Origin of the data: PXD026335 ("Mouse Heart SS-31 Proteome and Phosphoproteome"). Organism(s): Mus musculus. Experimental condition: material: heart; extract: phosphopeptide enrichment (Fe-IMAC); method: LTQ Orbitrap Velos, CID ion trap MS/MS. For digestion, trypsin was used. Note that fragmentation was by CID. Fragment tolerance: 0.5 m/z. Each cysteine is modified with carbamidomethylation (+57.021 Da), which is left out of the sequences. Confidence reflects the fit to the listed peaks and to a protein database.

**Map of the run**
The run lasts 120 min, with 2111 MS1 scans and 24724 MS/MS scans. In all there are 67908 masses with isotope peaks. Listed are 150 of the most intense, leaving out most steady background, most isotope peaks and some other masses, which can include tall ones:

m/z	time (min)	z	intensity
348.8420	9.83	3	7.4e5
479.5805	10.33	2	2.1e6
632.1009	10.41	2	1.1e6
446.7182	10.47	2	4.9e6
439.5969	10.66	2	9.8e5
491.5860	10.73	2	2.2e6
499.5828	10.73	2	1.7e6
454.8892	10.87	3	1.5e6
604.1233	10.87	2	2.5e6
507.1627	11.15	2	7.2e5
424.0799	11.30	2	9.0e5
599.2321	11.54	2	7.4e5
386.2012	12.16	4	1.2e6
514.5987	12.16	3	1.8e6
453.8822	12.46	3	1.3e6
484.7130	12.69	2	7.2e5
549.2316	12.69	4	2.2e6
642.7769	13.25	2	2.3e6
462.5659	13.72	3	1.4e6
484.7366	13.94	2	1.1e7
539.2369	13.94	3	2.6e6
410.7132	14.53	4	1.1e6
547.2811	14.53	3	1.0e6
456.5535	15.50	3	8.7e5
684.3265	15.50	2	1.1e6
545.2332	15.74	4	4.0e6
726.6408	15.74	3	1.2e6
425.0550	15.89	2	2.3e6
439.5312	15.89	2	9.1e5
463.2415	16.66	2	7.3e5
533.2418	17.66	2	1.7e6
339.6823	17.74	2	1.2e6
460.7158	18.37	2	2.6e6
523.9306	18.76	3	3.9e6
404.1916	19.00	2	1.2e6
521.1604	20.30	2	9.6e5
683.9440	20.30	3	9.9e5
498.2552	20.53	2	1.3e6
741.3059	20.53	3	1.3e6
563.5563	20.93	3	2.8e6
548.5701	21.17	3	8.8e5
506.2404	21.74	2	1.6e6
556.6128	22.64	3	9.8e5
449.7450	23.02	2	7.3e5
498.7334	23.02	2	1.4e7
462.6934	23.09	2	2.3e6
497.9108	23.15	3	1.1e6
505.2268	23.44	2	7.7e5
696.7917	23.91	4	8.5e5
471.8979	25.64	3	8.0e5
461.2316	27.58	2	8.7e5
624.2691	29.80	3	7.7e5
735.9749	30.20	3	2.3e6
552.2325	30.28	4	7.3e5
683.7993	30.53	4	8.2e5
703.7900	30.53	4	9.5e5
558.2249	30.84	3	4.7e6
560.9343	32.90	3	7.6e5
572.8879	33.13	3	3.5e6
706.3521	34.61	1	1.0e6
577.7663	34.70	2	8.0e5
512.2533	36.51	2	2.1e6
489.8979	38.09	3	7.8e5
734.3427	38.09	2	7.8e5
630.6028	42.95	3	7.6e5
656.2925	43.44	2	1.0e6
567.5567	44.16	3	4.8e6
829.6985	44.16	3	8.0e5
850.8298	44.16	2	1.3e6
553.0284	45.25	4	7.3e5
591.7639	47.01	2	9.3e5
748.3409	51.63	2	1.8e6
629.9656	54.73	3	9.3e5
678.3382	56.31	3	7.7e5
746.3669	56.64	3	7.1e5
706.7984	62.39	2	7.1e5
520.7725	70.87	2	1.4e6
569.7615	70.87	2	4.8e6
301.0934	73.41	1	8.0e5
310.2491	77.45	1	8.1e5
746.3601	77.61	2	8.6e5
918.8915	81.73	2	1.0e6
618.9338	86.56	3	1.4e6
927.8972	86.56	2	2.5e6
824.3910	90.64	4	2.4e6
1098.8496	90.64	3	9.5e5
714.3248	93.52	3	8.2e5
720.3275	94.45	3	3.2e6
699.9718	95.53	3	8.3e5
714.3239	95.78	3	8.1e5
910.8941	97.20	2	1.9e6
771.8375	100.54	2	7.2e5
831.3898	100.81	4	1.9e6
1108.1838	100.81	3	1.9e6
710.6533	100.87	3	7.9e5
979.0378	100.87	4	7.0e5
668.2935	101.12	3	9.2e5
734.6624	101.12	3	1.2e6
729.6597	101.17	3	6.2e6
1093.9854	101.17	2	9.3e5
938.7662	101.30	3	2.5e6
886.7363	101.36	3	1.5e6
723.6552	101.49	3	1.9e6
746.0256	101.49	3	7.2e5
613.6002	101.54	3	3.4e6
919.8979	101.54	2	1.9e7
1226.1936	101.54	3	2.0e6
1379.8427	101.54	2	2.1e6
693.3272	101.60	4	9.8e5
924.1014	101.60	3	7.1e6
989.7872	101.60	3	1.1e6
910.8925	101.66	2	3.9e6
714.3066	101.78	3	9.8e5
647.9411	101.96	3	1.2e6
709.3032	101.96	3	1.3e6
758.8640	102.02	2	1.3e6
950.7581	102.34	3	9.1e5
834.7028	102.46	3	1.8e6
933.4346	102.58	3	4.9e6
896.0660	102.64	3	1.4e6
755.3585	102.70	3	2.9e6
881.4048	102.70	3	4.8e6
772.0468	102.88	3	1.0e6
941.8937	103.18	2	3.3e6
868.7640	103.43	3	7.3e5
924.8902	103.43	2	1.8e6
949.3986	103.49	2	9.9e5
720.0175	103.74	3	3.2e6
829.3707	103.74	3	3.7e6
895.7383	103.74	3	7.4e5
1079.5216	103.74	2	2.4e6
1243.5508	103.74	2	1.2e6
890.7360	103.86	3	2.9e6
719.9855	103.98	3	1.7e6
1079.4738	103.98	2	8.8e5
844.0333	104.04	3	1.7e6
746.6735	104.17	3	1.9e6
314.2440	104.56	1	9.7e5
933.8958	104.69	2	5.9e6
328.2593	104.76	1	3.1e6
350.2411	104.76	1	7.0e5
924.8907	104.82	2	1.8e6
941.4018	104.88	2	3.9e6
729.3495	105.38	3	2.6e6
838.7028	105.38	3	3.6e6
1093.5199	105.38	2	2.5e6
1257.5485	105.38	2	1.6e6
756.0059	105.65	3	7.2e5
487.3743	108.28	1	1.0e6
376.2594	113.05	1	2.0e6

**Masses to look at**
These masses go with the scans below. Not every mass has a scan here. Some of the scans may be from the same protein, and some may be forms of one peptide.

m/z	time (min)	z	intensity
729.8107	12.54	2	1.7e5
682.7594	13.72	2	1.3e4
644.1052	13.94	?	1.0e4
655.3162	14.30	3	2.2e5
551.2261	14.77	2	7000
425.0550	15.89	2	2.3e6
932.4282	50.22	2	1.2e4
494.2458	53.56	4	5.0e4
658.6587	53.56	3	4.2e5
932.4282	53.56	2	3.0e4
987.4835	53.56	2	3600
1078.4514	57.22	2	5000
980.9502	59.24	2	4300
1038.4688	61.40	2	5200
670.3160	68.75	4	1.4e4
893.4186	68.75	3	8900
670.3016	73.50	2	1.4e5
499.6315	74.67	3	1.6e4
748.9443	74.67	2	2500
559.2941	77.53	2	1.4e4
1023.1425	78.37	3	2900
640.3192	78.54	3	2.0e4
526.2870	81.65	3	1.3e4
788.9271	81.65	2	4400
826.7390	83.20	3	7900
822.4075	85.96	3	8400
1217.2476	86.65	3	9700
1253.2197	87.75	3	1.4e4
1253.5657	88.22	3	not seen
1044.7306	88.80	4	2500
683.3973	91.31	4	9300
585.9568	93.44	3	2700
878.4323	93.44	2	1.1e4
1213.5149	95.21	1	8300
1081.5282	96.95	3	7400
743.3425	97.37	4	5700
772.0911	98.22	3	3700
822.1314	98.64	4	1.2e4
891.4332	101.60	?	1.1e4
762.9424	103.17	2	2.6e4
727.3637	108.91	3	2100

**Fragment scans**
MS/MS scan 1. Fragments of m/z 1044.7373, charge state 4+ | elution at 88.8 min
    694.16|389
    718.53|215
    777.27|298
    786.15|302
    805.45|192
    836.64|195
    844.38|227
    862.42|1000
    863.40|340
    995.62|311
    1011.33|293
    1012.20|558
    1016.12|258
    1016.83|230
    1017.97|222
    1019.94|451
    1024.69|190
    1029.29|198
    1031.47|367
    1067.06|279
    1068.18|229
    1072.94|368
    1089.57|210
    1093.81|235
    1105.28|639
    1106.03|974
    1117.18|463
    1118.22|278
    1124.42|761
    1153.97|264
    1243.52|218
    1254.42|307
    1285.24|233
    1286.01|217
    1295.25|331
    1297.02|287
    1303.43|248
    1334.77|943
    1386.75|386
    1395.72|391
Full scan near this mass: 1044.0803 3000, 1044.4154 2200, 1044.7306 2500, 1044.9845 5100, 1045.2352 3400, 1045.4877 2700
Call: FQHPNTDMLQEKPSS(+79.97)PSPMPSSTPSPSLNLGSTEEAIR picked at isotope +1
Estimated probability: 0.20
Close rivals: FQHPNTDMLQEKPSSPS(+79.97)PMPSSTPSPSLNLGSTEEAIR picked at isotope +1 (0.20); FQHPNTDMLQEKPSSPSPMPSST(+79.97)PSPSLNLGSTEEAIR picked at isotope +1 (0.10); FQHPNTDMLQEKPSSPSPMPSSTPS(+79.97)PSLNLGSTEEAIR picked at isotope +1 (0.10)
Labelled peaks, assuming the first: y13 2+ (694.16), y6 (718.53), y15 2+ (786.15), y7 (805.45), y16 2+ or b23-H3PO4 3+ (836.64), y8-H2O (844.38), y8 (862.42), y8 13C (863.40), parent-H3PO4 4+ (1019.94), y29 3+ (1031.47), y10 (1089.57), b30 3+ (1105.28), b19 2+ (1117.18), b31 3+ (1124.42), b22-H2O 2+ (1243.52), b23-H3PO4 2+ (1254.42), b23 2+ (1303.43), y13 (1386.75)

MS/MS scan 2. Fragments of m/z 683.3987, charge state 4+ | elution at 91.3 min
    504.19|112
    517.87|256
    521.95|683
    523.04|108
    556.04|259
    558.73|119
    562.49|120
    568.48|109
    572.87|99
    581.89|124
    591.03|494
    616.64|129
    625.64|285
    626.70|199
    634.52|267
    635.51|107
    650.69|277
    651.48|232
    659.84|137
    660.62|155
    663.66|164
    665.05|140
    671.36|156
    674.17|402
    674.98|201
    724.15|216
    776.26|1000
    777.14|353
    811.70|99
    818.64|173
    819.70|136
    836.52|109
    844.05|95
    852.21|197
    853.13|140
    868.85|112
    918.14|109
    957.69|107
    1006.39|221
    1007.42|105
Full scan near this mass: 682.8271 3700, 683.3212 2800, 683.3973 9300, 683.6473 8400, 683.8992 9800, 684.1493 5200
Call: unassigned

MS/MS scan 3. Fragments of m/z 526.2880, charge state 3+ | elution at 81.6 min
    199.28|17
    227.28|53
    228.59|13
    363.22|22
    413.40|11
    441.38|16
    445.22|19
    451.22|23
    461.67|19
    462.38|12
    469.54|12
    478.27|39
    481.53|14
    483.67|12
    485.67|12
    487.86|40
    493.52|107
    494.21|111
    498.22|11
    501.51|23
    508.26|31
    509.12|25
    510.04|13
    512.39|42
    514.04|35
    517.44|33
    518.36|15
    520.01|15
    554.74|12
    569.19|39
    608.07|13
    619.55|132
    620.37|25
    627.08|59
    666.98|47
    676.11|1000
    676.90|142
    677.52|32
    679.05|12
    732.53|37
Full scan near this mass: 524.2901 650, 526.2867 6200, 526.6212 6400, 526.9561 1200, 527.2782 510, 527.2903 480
Call: LILTLTHGS(+79.97)VVSTR
Estimated probability: 0.85
Close rivals: LILTLT(+79.97)HGSVVSTR (0.05)
Labelled peaks, assuming the first: b2 (227.28), y3 (363.22), parent-H3PO4 3+ (493.52), y9 2+ (512.39), y11 2+ (619.55), y12-H3PO4 2+ (627.08), y12 2+ (676.11), y13 2+ (732.53)

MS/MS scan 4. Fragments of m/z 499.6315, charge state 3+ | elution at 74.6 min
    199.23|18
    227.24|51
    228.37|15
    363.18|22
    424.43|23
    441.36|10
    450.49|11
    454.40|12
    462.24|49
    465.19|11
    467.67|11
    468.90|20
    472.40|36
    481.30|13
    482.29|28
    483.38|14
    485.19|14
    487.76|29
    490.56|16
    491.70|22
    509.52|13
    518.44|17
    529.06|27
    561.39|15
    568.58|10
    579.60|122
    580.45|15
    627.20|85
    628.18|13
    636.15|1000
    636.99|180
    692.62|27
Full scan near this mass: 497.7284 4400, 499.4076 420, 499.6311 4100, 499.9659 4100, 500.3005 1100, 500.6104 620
Compared with scan 3, this peptide measures about 79.97 Da lighter. Recurring here: scan 3's b2 and y3. Shifted by that mass, divided by the ion's charge: that scan's y9 2+ to 472.40, y11 2+ to 579.60, y12 2+ to 636.15, y13 2+ to 692.62.
Call: LILTLTHGSVVSTR
Estimated probability: 0.99
Labelled peaks: b2 (227.24), y3 (363.18), y4 (462.24), b9 2+ (468.90), y9 2+ (472.40), y10 2+ (529.06), y11 2+ (579.60), y12-H2O 2+ or y12-NH3 2+ (627.20), y12 2+ (636.15), y13 2+ (692.62)

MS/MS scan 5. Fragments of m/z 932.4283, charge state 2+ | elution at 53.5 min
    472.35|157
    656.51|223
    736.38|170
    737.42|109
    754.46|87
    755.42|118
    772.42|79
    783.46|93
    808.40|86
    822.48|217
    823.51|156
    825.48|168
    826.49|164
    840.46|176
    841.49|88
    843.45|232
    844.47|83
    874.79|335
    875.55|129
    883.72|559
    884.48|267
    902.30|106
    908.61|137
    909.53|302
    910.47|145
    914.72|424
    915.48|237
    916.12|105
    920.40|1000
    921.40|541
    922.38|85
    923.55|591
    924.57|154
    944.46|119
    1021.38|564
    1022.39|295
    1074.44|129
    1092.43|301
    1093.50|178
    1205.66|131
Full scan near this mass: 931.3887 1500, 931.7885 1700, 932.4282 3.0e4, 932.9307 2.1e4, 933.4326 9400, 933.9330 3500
Call: ALDTNGSLATPS(+79.97)PSPEAR
Estimated probability: 0.50
Close rivals: ALDTNGSLATPSPS(+79.97)PEAR (0.35)
Labelled peaks, assuming the first: y4 (472.35), y6 (656.51), b8-H2O (754.46), b8-NH3 (755.42), b8 (772.42), y8-H3PO4 (822.48), b9-H2O (825.48), y16 2+ (840.46), b9 (843.45), b9 13C (844.47), parent-H3PO4 2+ (883.72), y8 (920.40), y8 13C (921.40), parent-H2O 2+ (923.55), b10 (944.46), y9 (1021.38), y9 13C (1022.39), y10-H2O (1074.44), y10 (1092.43), y10 13C (1093.50), y11 (1205.66)

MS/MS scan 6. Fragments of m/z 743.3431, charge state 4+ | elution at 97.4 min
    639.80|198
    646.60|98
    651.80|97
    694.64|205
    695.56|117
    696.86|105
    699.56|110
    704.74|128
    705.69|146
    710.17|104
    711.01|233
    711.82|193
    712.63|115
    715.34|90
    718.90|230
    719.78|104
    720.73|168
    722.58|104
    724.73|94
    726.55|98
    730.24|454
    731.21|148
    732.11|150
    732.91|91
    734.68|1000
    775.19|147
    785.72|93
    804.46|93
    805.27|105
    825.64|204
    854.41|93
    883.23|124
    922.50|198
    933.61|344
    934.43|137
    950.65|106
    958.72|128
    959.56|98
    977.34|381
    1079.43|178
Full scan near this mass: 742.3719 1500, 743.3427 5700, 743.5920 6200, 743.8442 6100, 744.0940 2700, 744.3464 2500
Call: GIGFGQGAGCLSTDTGEHLGLQFQQS(+79.97)PK
Estimated probability: 0.80
Labelled peaks: y14 2+ (825.64), y15 2+ (883.23), y16 2+ (933.61), b20 2+ (958.72), y17 2+ (977.34)

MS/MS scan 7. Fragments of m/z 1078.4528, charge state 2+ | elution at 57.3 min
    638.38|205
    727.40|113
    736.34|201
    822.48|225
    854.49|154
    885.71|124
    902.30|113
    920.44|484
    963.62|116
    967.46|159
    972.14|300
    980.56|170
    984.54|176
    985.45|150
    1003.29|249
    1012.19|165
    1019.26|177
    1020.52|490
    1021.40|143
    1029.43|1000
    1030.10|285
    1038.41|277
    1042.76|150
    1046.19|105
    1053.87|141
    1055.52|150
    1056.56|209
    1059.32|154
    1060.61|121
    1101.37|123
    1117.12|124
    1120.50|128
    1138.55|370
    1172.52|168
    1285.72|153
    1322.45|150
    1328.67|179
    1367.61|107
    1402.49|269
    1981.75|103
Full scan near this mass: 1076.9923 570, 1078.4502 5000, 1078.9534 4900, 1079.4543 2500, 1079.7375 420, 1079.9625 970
Call: DPALDTNGSLAT(+79.97)PSPS(+79.97)PEAR
Estimated probability: 0.80
Close rivals: DPALDTNGSLAT(+79.97)PS(+79.97)PSPEAR (0.10); DPALDTNGSLATPS(+79.97)PS(+79.97)PEAR (0.05)
Labelled peaks, assuming the first: y6-H3PO4 (638.38), b7 (727.40), y6 (736.34), y8-H3PO4 (822.48), b9-NH3 (854.49), y8 (920.44), y18-H2O 2+ (963.62), b10-NH3 (967.46), y19-H3PO4 2+ (972.14), b10 (984.54), y19-H2O 2+ (1012.19), y19 2+ (1020.52), parent-H3PO4 2+ (1029.43), b11 (1055.52), y9 (1101.37), b12-H3PO4 (1138.55), y10 (1172.52), y11 (1285.72), b19 (1981.75)

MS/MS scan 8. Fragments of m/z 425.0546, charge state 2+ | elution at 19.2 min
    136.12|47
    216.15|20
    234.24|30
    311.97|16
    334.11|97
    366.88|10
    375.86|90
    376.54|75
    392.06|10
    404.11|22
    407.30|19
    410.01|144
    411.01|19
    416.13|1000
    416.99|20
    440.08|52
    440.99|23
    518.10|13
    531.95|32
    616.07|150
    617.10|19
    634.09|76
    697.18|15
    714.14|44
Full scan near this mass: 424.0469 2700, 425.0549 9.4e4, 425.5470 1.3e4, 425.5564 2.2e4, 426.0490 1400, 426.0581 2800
Call: unknown

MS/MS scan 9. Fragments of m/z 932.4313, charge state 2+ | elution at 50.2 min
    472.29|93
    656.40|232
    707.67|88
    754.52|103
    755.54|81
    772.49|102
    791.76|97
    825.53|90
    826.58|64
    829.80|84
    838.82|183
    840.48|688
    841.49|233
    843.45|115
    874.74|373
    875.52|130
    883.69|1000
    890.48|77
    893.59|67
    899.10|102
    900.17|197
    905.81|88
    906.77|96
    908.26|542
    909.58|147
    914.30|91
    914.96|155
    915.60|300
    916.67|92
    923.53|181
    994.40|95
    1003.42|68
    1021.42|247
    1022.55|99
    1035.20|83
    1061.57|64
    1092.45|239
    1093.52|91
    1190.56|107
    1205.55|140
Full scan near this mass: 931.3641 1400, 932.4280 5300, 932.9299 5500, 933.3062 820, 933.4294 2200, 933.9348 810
Call: ALDTNGSLAT(+79.97)PSPSPEAR
Estimated probability: 0.80
Close rivals: ALDTNGSLATPS(+79.97)PSPEAR (0.05)
Labelled peaks, assuming the first: y4 (472.29), y6 (656.40), b8 (772.49), b9-H2O (825.53), y8 (840.48), y8 13C (841.49), b9 (843.45), parent-H3PO4 2+ (883.69), y9-H2O (1003.42), y9 (1021.42), y9 13C (1022.55), y10 (1092.45), y10 13C (1093.52), b12-H2O (1190.56), y11 (1205.55)

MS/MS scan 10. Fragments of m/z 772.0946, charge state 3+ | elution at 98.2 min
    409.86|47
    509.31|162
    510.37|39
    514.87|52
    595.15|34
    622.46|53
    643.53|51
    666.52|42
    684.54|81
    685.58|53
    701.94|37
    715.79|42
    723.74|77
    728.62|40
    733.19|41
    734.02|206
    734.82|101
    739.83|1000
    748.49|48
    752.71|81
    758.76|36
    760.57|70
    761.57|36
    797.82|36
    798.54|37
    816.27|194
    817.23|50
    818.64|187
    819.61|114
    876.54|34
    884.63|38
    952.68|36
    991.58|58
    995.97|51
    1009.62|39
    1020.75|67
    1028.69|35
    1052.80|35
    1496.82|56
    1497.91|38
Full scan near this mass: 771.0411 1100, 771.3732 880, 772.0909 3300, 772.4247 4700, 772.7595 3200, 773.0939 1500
Call: IPISTTAPPIQS(+79.97)PLPVIPHQK
Estimated probability: 0.98
Labelled peaks: y7 2+ (409.86), y4 (509.31), y4 13C (510.37), y9 2+ (514.87), b12-H3PO4 2+ (595.15), y5 (622.46), b13-H3PO4 2+ (643.53), b7-H2O (666.52), b7 (684.54), parent-H3PO4 3+ (739.83), b15-H3PO4 2+ (748.49), y14 2+ (816.27), y7 (818.64), y7 13C (819.61), b10 (991.58), y18 2+ (995.97), b19 2+ (1020.75), y9 (1028.69), b14 (1496.82), b14 13C (1497.91)

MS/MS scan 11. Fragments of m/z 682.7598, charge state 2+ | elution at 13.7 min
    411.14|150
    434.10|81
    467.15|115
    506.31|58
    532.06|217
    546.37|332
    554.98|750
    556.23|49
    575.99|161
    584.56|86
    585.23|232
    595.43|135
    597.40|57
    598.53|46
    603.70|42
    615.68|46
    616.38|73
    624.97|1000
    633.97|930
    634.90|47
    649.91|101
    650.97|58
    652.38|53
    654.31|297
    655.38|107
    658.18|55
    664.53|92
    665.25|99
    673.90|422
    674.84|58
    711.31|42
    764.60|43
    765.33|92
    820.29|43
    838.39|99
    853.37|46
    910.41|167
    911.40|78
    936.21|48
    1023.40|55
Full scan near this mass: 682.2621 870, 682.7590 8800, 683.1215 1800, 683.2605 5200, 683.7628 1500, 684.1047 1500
Call: ASS(+79.97)EGAQGSVS(+79.97)PK
Estimated probability: 0.85
Close rivals: AS(+79.97)SEGAQGSVS(+79.97)PK (0.10)
Labelled peaks, assuming the first: y3 (411.14), y11-H3PO4 2+ (554.98), y5 (597.40), y11 2+ (603.70), parent-H3PO4 2+ (633.97), y6 (654.31), y6 13C (655.38), parent-H2O 2+ (673.90), b7 (711.31), y7-NH3 (765.33), b9-NH3 (838.39), y8 (853.37), y9 (910.41), y9 13C (911.40), b10-H2O (936.21), b11-H3PO4 (1023.40)

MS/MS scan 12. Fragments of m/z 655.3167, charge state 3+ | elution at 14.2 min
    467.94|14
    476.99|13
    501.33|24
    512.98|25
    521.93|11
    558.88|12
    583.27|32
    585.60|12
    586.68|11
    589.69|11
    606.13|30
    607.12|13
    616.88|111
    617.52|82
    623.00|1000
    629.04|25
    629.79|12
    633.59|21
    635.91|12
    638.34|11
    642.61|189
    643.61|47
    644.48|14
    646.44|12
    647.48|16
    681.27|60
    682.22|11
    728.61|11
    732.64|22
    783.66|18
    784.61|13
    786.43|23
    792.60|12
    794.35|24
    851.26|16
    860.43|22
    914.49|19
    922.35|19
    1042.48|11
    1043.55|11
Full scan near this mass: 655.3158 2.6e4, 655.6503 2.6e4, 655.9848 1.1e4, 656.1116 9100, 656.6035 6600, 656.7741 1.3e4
Call: RGS(+79.97)QGDIKQQNGNPGTVK
Estimated probability: 0.99
Labelled peaks: y5 (501.33), y10-H2O 2+ (512.98), b6-H3PO4 (583.27), parent-H3PO4 3+ (623.00), y12-H2O 2+ (633.59), y12 2+ (642.61), b6 (681.27), b6 13C (682.22), b13 2+ (732.64), y8 (786.43), b7 (794.35)

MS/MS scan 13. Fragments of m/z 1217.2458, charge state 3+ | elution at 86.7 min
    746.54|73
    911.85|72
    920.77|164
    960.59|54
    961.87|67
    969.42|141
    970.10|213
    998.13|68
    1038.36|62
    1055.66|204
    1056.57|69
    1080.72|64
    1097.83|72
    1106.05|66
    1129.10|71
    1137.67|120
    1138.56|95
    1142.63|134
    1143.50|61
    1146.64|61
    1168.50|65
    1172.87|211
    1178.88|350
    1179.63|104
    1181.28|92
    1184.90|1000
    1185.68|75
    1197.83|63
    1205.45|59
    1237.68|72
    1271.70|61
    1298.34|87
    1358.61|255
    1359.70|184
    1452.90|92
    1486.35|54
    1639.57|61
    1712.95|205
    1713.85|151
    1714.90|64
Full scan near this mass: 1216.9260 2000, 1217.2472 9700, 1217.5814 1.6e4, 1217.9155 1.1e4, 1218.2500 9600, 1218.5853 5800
Call: KRNS(+79.97)LESQDVLTNQEDGPSISESPVLNIENEK
Estimated probability: 0.40
Close rivals: KRNSLES(+79.97)QDVLTNQEDGPSISESPVLNIENEK (0.35); KRNSLESQDVLT(+79.97)NQEDGPSISESPVLNIENEK (0.10)
Labelled peaks, assuming the first: y6 (746.54), b16-H3PO4 2+ (920.77), b16-H2O 2+ (960.59), b16 2+ (969.42), y9 (1055.66), y9 13C (1056.57), b20-H3PO4 2+ (1097.83), b20-H2O 2+ (1137.67), y10 (1142.63), y10 13C (1143.50), b20 2+ (1146.64), b21-H2O 2+ (1181.28), parent-H3PO4 3+ (1184.90), b22-H3PO4 2+ (1205.45), b10 (1237.68), y11 (1271.70), b23 2+ (1298.34), y12 (1358.61), y12 13C (1359.70), b26 2+ (1452.90), y27 2+ (1486.35), y16 (1712.95), y16 13C (1713.85)

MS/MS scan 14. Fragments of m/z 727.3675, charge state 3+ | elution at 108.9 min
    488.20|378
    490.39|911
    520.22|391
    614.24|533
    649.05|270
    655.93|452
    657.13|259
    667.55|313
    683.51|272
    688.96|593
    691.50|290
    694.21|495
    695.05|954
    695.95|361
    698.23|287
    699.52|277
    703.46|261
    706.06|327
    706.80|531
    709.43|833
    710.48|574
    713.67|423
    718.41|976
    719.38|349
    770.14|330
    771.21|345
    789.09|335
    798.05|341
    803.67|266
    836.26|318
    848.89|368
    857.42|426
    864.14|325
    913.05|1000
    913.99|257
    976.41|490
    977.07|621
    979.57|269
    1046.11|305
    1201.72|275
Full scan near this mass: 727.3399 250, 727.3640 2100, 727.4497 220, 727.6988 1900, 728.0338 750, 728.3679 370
Call: (+42.01)-SLLQSALDFLAGPGS(+79.97)LGGAAGR
Estimated probability: 0.90
Labelled peaks: y6 (488.20), y11 2+ (490.39), y14 2+ (655.93), parent-H3PO4 3+ (695.05), b14 2+ (706.80), y15 2+ (713.67), y16 2+ (770.14), b16-H3PO4 2+ (798.05), y18 2+ (848.89), y19 2+ (913.05), y11 (979.57), b11 (1201.72)

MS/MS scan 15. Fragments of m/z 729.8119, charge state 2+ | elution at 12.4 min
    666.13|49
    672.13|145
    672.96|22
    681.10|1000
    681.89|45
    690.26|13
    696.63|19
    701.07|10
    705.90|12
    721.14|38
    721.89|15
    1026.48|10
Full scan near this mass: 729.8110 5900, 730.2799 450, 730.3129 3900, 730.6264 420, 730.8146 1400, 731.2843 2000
Call: LVTGDRNNSS(+79.97)CR
Estimated probability: 0.25
Close rivals: LVTGDRNNS(+79.97)SCR (0.20); LVT(+79.97)GDRNNSSCR (0.10)
Labelled peaks, assuming the first: parent-H3PO4 2+ (681.10), b10-H3PO4 (1026.48)

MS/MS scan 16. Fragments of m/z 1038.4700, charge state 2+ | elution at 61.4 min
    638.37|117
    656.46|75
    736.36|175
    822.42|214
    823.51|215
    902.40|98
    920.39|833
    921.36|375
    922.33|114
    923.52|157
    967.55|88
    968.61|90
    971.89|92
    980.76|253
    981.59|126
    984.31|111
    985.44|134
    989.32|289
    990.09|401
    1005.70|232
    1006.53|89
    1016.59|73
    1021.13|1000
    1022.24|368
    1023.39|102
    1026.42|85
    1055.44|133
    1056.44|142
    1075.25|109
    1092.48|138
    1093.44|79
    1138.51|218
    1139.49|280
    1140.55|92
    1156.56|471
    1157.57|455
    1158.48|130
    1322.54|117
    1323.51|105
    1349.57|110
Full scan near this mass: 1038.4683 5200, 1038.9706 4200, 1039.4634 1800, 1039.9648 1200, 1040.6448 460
Call: DPALDTNGSLATPSPS(+79.97)PEAR
Estimated probability: 0.75
Close rivals: DPALDTNGSLATPS(+79.97)PSPEAR (0.10)
Labelled peaks, assuming the first: y6-H3PO4 (638.37), y6 (736.36), y8-H3PO4 (822.42), y7 (823.51), y8-H2O (902.40), y8 (920.39), y8 13C (921.36), y9-H3PO4 (923.52), b10-NH3 (967.55), b10 (984.31), y9 (1021.13), y9 13C (1022.24), b11 (1055.44), y10 (1092.48), y10 13C (1093.44), b12-H2O (1138.51), b12-NH3 (1139.49), b12-NH3 13C (1140.55), b12 (1156.56), b14-H2O (1322.54), b14-H2O 13C (1323.51), y13 (1349.57)

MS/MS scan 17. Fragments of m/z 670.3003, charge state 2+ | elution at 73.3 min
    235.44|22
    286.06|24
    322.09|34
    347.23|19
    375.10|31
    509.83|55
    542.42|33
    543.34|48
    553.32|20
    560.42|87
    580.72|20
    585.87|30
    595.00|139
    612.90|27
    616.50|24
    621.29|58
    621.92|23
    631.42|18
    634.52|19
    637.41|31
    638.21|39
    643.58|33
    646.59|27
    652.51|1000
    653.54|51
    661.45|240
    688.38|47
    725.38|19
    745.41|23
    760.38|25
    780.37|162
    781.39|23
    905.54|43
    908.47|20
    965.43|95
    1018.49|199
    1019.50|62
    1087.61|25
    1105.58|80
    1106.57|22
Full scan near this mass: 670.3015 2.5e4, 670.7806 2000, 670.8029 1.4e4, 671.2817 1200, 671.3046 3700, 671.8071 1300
Call: GIGFGQGAGCLSTD
Estimated probability: 0.99
Labelled peaks: y3 (322.09), a4 (347.23), b4 (375.10), b6-H2O (542.42), b6-NH3 (543.34), b6 (560.42), y5 (595.00), y6 (652.51), y6 13C (653.54), parent-H2O 2+ (661.45), b8 (688.38), b9 (745.41), y8 (780.37), y8 13C (781.39), b10 (905.54), y9 (908.47), y10 (965.43), b11 (1018.49), b11 13C (1019.50), b12-H2O (1087.61), b12 (1105.58), b12 13C (1106.57)

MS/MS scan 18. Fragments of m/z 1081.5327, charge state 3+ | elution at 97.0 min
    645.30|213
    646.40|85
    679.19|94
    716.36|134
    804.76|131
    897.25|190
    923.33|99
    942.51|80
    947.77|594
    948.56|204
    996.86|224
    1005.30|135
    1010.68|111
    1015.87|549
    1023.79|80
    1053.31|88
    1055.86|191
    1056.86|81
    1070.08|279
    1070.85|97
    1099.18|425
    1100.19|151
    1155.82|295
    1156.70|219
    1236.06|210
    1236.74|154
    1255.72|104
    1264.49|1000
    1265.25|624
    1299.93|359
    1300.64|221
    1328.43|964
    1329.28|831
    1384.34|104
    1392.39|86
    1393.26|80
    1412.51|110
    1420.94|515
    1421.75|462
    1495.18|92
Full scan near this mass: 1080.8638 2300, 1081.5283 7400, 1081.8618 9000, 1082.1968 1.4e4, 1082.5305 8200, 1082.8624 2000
Call: (+27.99)-GIGFGQGAGCLSTDTGEHLGLQFQQSPKPAR
Estimated probability: 0.35
Labelled peaks: b7 (645.30), b7 13C (646.40), y12 2+ (679.19), b8 (716.36), y16 2+ (897.25), y17 2+ or y27 3+ (947.77), y28 3+ or y18-NH3 2+ (996.86), y18 2+ (1005.30), y29 3+ (1015.87), b30 3+ (1023.79), y30 3+ (1053.31), y19 2+ (1055.86), y20 2+ (1099.18), y21 2+ (1155.82), y22 2+ (1236.06), y23 2+ (1264.49), y24 2+ or y11 (1299.93), y25 2+ (1328.43), y26 2+ (1392.39), y27 2+ (1420.94)

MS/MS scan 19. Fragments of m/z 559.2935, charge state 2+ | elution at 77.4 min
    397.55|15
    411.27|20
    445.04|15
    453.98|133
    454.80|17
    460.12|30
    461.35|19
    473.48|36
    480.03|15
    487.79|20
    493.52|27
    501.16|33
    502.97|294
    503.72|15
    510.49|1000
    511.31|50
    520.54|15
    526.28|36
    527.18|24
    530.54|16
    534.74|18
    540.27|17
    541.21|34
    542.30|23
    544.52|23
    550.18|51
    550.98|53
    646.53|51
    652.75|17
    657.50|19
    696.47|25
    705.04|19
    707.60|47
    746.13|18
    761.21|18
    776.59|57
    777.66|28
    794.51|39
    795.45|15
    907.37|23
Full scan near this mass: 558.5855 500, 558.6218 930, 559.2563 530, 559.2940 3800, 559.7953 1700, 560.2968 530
Call: IPLHVFS(+79.97)PK
Estimated probability: 0.99
Labelled peaks: y8-H3PO4 2+ (453.98), y8 2+ (502.97), parent-H3PO4 2+ (510.49), y6-H3PO4 (696.47), b6 (707.60), b7-H3PO4 (776.59), b7-H3PO4 13C (777.66), y6 (794.51), y6 13C (795.45)

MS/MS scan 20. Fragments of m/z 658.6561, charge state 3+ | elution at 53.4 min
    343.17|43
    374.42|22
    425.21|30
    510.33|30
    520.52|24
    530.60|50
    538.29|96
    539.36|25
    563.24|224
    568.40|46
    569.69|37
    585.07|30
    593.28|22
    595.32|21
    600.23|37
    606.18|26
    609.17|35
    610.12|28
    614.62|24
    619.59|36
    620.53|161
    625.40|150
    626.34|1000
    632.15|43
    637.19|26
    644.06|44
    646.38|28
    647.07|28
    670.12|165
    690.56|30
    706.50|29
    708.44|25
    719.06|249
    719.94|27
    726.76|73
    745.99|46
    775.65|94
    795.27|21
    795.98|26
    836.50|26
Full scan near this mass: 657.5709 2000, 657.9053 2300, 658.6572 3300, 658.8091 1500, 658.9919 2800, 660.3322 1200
Call: TGEHLGLQFQQS(+79.97)PKPAR
Estimated probability: 0.99
Labelled peaks: y3 (343.17), b4 (425.21), b5 (538.29), b5 13C (539.36), y14 3+ (563.24), y5 (568.40), b6 (595.32), b11 2+ (620.53), parent-H3PO4 3+ (626.34), y12-H3PO4 2+ (670.12), b7 (708.44), y12 2+ (719.06), y13 2+ (775.65), b8 (836.50)

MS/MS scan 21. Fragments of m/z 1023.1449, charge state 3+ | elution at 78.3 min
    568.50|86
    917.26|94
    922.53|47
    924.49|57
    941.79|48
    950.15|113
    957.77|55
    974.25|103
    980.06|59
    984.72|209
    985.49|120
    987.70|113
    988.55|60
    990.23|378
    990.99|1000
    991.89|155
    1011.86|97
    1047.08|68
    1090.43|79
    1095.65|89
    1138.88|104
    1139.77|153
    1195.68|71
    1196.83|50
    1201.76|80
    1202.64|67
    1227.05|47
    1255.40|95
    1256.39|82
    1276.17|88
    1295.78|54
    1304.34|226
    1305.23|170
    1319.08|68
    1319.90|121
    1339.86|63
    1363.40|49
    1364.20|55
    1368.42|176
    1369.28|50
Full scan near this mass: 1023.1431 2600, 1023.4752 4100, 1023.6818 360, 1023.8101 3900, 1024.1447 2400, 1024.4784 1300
Call: FGQGAGCLSTDTGEHLGLQFQQS(+79.97)PKPAR
Estimated probability: 0.80
Labelled peaks: y5 (568.50), y17 2+ (987.70), parent-H3PO4 3+ (990.23), y20-H3PO4 2+ (1090.43), y19 2+ (1095.65), y9 (1138.88), b23-H3PO4 2+ (1201.76), y22-H3PO4 2+ (1227.05), y23-H3PO4 2+ (1255.40), y23 2+ (1304.34), y24 2+ (1339.86), y25 2+ (1368.42)

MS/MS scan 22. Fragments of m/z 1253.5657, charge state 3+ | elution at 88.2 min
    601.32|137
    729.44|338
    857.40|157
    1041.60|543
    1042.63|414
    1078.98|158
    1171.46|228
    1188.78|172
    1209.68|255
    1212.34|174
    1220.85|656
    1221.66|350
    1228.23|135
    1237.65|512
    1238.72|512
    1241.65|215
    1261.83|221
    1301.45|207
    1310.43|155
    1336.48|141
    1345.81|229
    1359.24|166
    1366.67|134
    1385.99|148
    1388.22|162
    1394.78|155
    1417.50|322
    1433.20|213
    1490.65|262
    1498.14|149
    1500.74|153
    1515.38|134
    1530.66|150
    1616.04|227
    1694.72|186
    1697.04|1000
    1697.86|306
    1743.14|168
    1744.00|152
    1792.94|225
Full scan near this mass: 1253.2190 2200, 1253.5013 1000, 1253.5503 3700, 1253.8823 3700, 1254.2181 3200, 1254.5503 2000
Call: RGNNSAVGS(+79.97)N(+0.98)ADLT(+79.97)IEEDEEEEPVALQQAQQVR picked at isotope +1
Estimated probability: 0.20
Close rivals: RGN(+0.98)NSAVGS(+79.97)NADLT(+79.97)IEEDEEEEPVALQQAQQVR picked at isotope +1 (0.15); RGNN(+0.98)SAVGS(+79.97)NADLT(+79.97)IEEDEEEEPVALQQAQQVR picked at isotope +1 (0.15); RGNNS(+79.97)AVGS(+79.97)NADLTIEEDEEEEPVALQQAQQVR picked at isotope +2 (0.15)
Labelled peaks, assuming the first: y5 (601.32), y6 (729.44), y7 (857.40), y9 (1041.60), y9 13C (1042.63), b22-H3PO4 2+ (1212.34), parent-H3PO4 3+ (1220.85), y11 (1237.65), b24-H3PO4 2+ (1310.43), b25-H3PO4 2+ (1345.81), b24 2+ (1359.24), y12 (1366.67), b25-H2O 2+ or b25-NH3 2+ (1385.99), b25 2+ (1394.78), a14 (1490.65), b27 2+ (1515.38), b31 2+ or b32-H3PO4 2+ (1743.14)

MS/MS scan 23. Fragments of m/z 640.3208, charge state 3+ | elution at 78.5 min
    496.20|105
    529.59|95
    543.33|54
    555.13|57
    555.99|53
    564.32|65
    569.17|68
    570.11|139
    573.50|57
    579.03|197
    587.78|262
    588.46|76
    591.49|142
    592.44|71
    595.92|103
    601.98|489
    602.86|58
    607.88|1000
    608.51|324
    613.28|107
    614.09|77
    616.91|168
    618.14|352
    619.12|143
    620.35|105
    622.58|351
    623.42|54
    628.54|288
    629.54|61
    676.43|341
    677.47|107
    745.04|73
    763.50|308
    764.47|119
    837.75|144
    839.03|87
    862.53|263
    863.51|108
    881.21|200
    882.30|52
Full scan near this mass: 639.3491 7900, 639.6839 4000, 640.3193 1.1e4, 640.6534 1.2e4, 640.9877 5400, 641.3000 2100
Call: ASSGKSS(+79.97)PFKVSPLSFGR
Estimated probability: 0.50
Close rivals: ASSGKS(+79.97)SPFKVSPLSFGR (0.25); ASS(+79.97)GKSSPFKVSPLSFGR (0.15); AS(+79.97)SGKSSPFKVSPLSFGR (0.05)
Labelled peaks, assuming the first: y9 2+ (496.20), b12-H3PO4 2+ (573.50), b11 2+ (579.03), y16 3+ (587.78), parent-H3PO4 3+ (607.88), y17 3+ (616.91), y11 2+ (618.14), b12 2+ (622.58), y6 (676.43), y6 13C (677.47), y13 2+ (745.04), y7 (763.50), y7 13C (764.47), y15 2+ (837.75), y8 (862.53), y8 13C (863.51), y16 2+ (881.21)

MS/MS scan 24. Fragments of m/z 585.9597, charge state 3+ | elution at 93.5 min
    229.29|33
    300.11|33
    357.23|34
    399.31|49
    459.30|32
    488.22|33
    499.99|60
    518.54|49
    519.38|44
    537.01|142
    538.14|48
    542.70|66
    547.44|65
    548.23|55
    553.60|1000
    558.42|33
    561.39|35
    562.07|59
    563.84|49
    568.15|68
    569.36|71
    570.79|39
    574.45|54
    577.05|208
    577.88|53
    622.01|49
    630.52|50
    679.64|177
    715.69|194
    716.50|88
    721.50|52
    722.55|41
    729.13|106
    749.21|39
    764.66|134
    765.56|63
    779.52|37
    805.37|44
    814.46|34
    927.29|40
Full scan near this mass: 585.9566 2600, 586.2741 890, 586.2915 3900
Call: DLAVDSAS(+79.97)PVYQAVIK
Estimated probability: 0.90
Close rivals: DLAVDS(+79.97)ASPVYQAVIK (0.05)
Labelled peaks, assuming the first: b2 (229.29), b3 (300.11), b4 (399.31), y8 2+ (459.30), y9 2+ (542.70), parent-H3PO4 3+ (553.60), y5 (558.42), y11 2+ (622.01), y12-H3PO4 2+ (630.52), y12 2+ (679.64), y14-H3PO4 2+ (715.69), y6 (721.50), y13 2+ (729.13), y14 2+ (764.66), b15 2+ (805.37)

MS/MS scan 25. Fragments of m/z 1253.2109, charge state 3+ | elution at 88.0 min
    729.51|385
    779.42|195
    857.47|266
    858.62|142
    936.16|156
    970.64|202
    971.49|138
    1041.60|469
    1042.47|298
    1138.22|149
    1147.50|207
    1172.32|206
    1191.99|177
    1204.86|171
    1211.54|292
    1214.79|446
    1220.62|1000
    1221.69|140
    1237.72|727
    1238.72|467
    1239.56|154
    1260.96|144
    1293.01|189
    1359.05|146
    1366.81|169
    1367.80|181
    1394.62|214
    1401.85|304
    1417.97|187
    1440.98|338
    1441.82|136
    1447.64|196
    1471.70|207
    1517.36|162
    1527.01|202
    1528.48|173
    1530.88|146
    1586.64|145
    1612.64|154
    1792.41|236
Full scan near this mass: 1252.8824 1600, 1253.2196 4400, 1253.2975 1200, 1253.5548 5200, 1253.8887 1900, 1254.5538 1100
Call: RGNNS(+79.97)AVGSN(+0.98)ADLT(+79.97)IEEDEEEEPVALQQAQQVR
Estimated probability: 0.40
Close rivals: RGN(+0.98)NS(+79.97)AVGSNADLT(+79.97)IEEDEEEEPVALQQAQQVR (0.25); RGNN(+0.98)S(+79.97)AVGSNADLT(+79.97)IEEDEEEEPVALQQAQQVR (0.25)
Labelled peaks, assuming the first: y6 (729.51), b7 (779.42), y7 (857.47), y7 13C (858.62), y8 (970.64), y8 13C (971.49), y9 (1041.60), y9 13C (1042.47), b21-H3PO4 2+ (1147.50), parent-H3PO4 3+ (1220.62), y11 (1237.72), y11 13C (1238.72), b22 2+ or b23-H3PO4 2+ (1260.96), b24 2+ (1359.05), y12 (1366.81), y12 13C (1367.80), b25 2+ (1394.62), b32 2+ or y32-H2O 2+ (1792.41)

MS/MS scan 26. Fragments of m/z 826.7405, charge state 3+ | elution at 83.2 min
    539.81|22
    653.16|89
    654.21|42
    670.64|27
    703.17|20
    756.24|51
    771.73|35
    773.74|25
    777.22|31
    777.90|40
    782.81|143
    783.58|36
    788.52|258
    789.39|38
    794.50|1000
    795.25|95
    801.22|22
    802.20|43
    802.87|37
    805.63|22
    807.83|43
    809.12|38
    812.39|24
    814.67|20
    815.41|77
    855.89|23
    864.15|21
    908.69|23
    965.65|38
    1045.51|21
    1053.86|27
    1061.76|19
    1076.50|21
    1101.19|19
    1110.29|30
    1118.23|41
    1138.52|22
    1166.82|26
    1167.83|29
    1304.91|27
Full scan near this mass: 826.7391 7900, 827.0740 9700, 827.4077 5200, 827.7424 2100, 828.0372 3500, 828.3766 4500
Call: DQQRGS(+79.97)FSSTPELGHTSPLLLK
Estimated probability: 0.70
Close rivals: DQQRGSFS(+79.97)STPELGHTSPLLLK (0.10); DQQRGSFSS(+79.97)TPELGHTSPLLLK (0.10); DQQRGSFSST(+79.97)PELGHTSPLLLK (0.05)
Labelled peaks, assuming the first: y12 2+ (653.16), y6 (670.64), y7 (771.73), y21 3+ (788.52), parent-H3PO4 3+ (794.50), b15-H3PO4 2+ (805.63), y16 2+ (864.15), y8 (908.69), y9 (965.65), b10-H3PO4 (1076.50), b20 2+ (1110.29), b21 2+ (1166.82), y12 (1304.91)

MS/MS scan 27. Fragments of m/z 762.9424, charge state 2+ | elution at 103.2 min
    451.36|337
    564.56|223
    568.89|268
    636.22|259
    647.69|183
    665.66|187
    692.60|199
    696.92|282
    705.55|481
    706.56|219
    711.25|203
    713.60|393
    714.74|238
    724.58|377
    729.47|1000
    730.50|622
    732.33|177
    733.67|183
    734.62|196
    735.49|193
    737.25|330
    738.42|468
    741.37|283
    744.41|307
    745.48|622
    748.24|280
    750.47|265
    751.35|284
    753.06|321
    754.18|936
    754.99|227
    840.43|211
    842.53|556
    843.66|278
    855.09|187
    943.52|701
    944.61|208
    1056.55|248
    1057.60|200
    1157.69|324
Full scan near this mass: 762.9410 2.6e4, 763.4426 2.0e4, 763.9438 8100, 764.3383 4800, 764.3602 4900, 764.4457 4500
Call: (+27.99)-LILTLTHGSVVSTR
Estimated probability: 0.70
Labelled peaks: b4-H2O (451.36), b5-H2O (564.56), y13 2+ (692.60), y7 (705.55), y7 13C (706.56), parent-H2O 2+ (754.18), y8 (842.53), y8 13C (843.66), y9 (943.52), y9 13C (944.61), y10 (1056.55), y10 13C (1057.60), y11 (1157.69)

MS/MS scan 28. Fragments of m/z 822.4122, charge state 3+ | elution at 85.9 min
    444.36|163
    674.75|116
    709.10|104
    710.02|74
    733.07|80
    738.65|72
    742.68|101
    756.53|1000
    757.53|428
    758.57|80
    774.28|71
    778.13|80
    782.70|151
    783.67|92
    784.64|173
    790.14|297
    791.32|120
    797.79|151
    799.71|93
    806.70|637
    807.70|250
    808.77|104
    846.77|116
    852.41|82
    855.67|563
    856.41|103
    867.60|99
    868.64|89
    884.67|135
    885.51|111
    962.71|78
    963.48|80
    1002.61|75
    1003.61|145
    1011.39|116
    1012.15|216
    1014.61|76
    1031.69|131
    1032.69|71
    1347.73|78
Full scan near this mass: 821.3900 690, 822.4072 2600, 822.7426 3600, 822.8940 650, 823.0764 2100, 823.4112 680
Call: AISS(+79.97)EGARPAVDLSFQPSQPLSK
Estimated probability: 0.50
Close rivals: AIS(+79.97)SEGARPAVDLSFQPSQPLSK (0.40)
Labelled peaks, assuming the first: y4 (444.36), b14-H2O 2+ (709.10), y7-H2O (738.65), b15-H3PO4 2+ (742.68), y7 (756.53), y7 13C (757.53), b15-H2O 2+ (782.70), parent-H3PO4 3+ (790.14), b16-H3PO4 2+ (806.70), b16-H2O 2+ (846.77), b8 (852.41), b16 2+ (855.67), y8-NH3 (867.60), y8 (884.67), b19-H3PO4 2+ (962.71), b10-NH3 (1003.61), b20-H3PO4 2+ or b19 2+ (1011.39), y9 (1031.69), y9 13C (1032.69), b13 (1347.73)

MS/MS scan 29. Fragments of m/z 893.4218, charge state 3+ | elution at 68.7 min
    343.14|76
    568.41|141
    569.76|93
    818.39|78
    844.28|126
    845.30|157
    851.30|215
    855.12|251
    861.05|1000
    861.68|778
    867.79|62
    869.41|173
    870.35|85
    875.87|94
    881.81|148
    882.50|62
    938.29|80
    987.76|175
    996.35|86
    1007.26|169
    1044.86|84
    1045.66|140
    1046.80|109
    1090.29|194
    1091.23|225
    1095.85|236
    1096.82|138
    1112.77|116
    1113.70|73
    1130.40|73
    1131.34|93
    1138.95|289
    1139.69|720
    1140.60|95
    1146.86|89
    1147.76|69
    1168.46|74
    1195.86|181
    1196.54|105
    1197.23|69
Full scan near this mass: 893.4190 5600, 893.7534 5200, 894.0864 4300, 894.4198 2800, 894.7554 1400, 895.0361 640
Call: AGCLSTDTGEHLGLQFQQS(+79.97)PKPAR
Estimated probability: 0.90
Labelled peaks: y3 (343.14), y5 (568.41), y9 2+ (569.76), y22-H3PO4 3+ (818.39), y14 2+ or b16 2+ (844.28), b9-H2O or y7-H2O (845.30), parent-H3PO4 3+ (861.05), y17 2+ (987.76), y18-H3PO4 2+ (996.35), b19-H3PO4 2+ (1007.26), y18 2+ (1044.86), y20-H3PO4 2+ (1090.29), y19 2+ or b20-H2O 2+ (1095.85), y20 2+ (1138.95), y21-H3PO4 2+ (1146.86), y21 2+ (1195.86)

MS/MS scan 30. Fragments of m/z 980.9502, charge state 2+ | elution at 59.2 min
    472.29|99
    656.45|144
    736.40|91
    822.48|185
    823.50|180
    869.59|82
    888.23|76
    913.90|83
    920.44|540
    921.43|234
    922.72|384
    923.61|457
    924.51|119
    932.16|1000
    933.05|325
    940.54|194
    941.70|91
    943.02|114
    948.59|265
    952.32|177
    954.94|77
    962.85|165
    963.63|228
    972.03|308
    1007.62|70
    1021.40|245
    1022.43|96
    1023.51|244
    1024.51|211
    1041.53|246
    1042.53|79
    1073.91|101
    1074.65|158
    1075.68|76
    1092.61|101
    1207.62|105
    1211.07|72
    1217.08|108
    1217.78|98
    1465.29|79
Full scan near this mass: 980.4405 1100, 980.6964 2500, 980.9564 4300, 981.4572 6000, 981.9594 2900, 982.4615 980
Call: PALDTNGSLATPS(+79.97)PSPEAR
Estimated probability: 0.50
Close rivals: PALDTNGSLATPSPS(+79.97)PEAR (0.40)
Labelled peaks, assuming the first: y4 (472.29), y6 (656.45), y8-H3PO4 (822.48), b9 (869.59), y17-H2O 2+ (888.23), y8 (920.44), y8 13C (921.43), y9-H3PO4 (923.61), y9-H3PO4 13C (924.51), parent-H3PO4 2+ (932.16), b10 (940.54), b10 13C (941.70), parent-H2O 2+ (972.03), y9 (1021.40), y9 13C (1022.43), b11-H2O (1023.51), b11 (1041.53), b11 13C (1042.53), y10 (1092.61), b13-H3PO4 (1207.62)

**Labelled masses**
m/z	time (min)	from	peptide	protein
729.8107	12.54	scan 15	LVTGDRNNSS(+79.97)CR (only a guess)	Gja1, if the peptide is right
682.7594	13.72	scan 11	ASS(+79.97)EGAQGSVS(+79.97)PK (site uncertain)	Ldb3
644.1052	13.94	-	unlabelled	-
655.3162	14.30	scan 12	RGS(+79.97)QGDIKQQNGNPGTVK	Pdlim5
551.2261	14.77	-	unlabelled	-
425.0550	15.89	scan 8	unlabelled	-
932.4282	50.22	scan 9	ALDTNGSLAT(+79.97)PSPSPEAR (site uncertain)	Ldb3
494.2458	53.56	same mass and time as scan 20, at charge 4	TGEHLGLQFQQS(+79.97)PKPAR	Csrp3
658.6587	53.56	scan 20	TGEHLGLQFQQS(+79.97)PKPAR	Csrp3
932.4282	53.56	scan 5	ALDTNGSLATPS(+79.97)PSPEAR (site uncertain)	Ldb3
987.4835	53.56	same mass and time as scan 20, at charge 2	TGEHLGLQFQQS(+79.97)PKPAR	Csrp3
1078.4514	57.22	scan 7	DPALDTNGSLAT(+79.97)PSPS(+79.97)PEAR (site uncertain)	Ldb3
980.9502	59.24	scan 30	PALDTNGSLATPS(+79.97)PSPEAR (site uncertain)	Ldb3
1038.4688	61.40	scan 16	DPALDTNGSLATPSPS(+79.97)PEAR (site uncertain)	Ldb3
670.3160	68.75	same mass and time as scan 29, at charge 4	AGCLSTDTGEHLGLQFQQS(+79.97)PKPAR	Csrp3
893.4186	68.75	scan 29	AGCLSTDTGEHLGLQFQQS(+79.97)PKPAR	Csrp3
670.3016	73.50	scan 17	GIGFGQGAGCLSTD	Csrp3
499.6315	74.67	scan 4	LILTLTHGSVVSTR	Fabp3
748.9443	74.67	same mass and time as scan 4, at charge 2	LILTLTHGSVVSTR	Fabp3
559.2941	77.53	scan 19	IPLHVFS(+79.97)PK	Pdlim5 (or a close relative)
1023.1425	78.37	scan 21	FGQGAGCLSTDTGEHLGLQFQQS(+79.97)PKPAR (uncertain)	Csrp3, if the peptide is right
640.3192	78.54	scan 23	ASSGKSS(+79.97)PFKVSPLSFGR (site uncertain)	Cavin2
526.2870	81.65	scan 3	LILTLTHGS(+79.97)VVSTR (site uncertain)	Fabp3
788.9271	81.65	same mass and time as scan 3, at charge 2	LILTLTHGS(+79.97)VVSTR (site uncertain)	Fabp3
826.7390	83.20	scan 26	DQQRGS(+79.97)FSSTPELGHTSPLLLK (site uncertain)	Cmya5
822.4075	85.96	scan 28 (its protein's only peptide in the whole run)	AISS(+79.97)EGARPAVDLSFQPSQPLSK (site uncertain)	Tsc2 (rests on one peptide)
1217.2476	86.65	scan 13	KRNS(+79.97)LESQDVLTNQEDGPSISESPVLNIENEK (site uncertain)	Cmya5
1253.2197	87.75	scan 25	RGNNS(+79.97)AVGSN(+0.98)ADLT(+79.97)IEEDEEEEPVALQQAQQVR (uncertain)	Cavin2
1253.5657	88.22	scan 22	RGNNSAVGS(+79.97)N(+0.98)ADLT(+79.97)IEEDEEEEPVALQQAQQVR picked at isotope +1 (only a guess)	Cavin2, if the peptide is right
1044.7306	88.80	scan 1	FQHPNTDMLQEKPSS(+79.97)PSPMPSSTPSPSLNLGSTEEAIR picked at isotope +1 (only a guess)	Cavin2, if the peptide is right
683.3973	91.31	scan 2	unlabelled	-
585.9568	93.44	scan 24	DLAVDSAS(+79.97)PVYQAVIK (site uncertain)	Ldb3
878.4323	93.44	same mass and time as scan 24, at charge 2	DLAVDSAS(+79.97)PVYQAVIK (site uncertain)	Ldb3
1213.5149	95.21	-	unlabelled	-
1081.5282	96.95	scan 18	(+27.99)-GIGFGQGAGCLSTDTGEHLGLQFQQSPKPAR (only a guess)	Csrp3, if the peptide is right
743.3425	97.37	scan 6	GIGFGQGAGCLSTDTGEHLGLQFQQS(+79.97)PK (uncertain)	Csrp3, if the peptide is right
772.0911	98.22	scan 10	IPISTTAPPIQS(+79.97)PLPVIPHQK	Ldb3
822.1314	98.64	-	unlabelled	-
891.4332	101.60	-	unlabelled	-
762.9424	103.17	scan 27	(+27.99)-LILTLTHGSVVSTR (uncertain)	Fabp3, if the peptide is right
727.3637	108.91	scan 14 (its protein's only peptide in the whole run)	(+42.01)-SLLQSALDFLAGPGS(+79.97)LGGAAGR	Gak (rests on one peptide)

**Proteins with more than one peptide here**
- Scans 5, 7, 9, 10, 11, 16, 24 and 30: 6 peptides of LIM domain-binding protein 3 (Ldb3, Q9JKS4). These scans cover residues 87-127, 169-181 and 233-248 of its 723 residues.
- Scans 12 and 19: 2 peptides of Isoform 3 of PDZ and LIM domain protein 5 (Pdlim5, Q8CI51-3). These scans cover residues 117-134 and 212-220 of its 239 residues. 1 of the peptides could also come from a close relative.
- Scans 13 and 26: 2 peptides of Cardiomyopathy-associated protein 5 (Cmya5, E9QLJ0). These scans cover residues 152-183 and 1014-1035 of its 3676 residues.
- Scans 17, 20 and 29: 3 peptides of Cysteine and glycine-rich protein 3 (Csrp3, P50462). These scans cover residues 70-100 of its 194 residues. Scans 6, 18 and 21 may belong here too.
- Scans 23 and 25: 2 peptides of Caveolae-associated protein 2 (Cavin2, Q63918). These scans cover residues 282-299 and 355-387 of its 418 residues. Scans 1 and 22 may belong here too.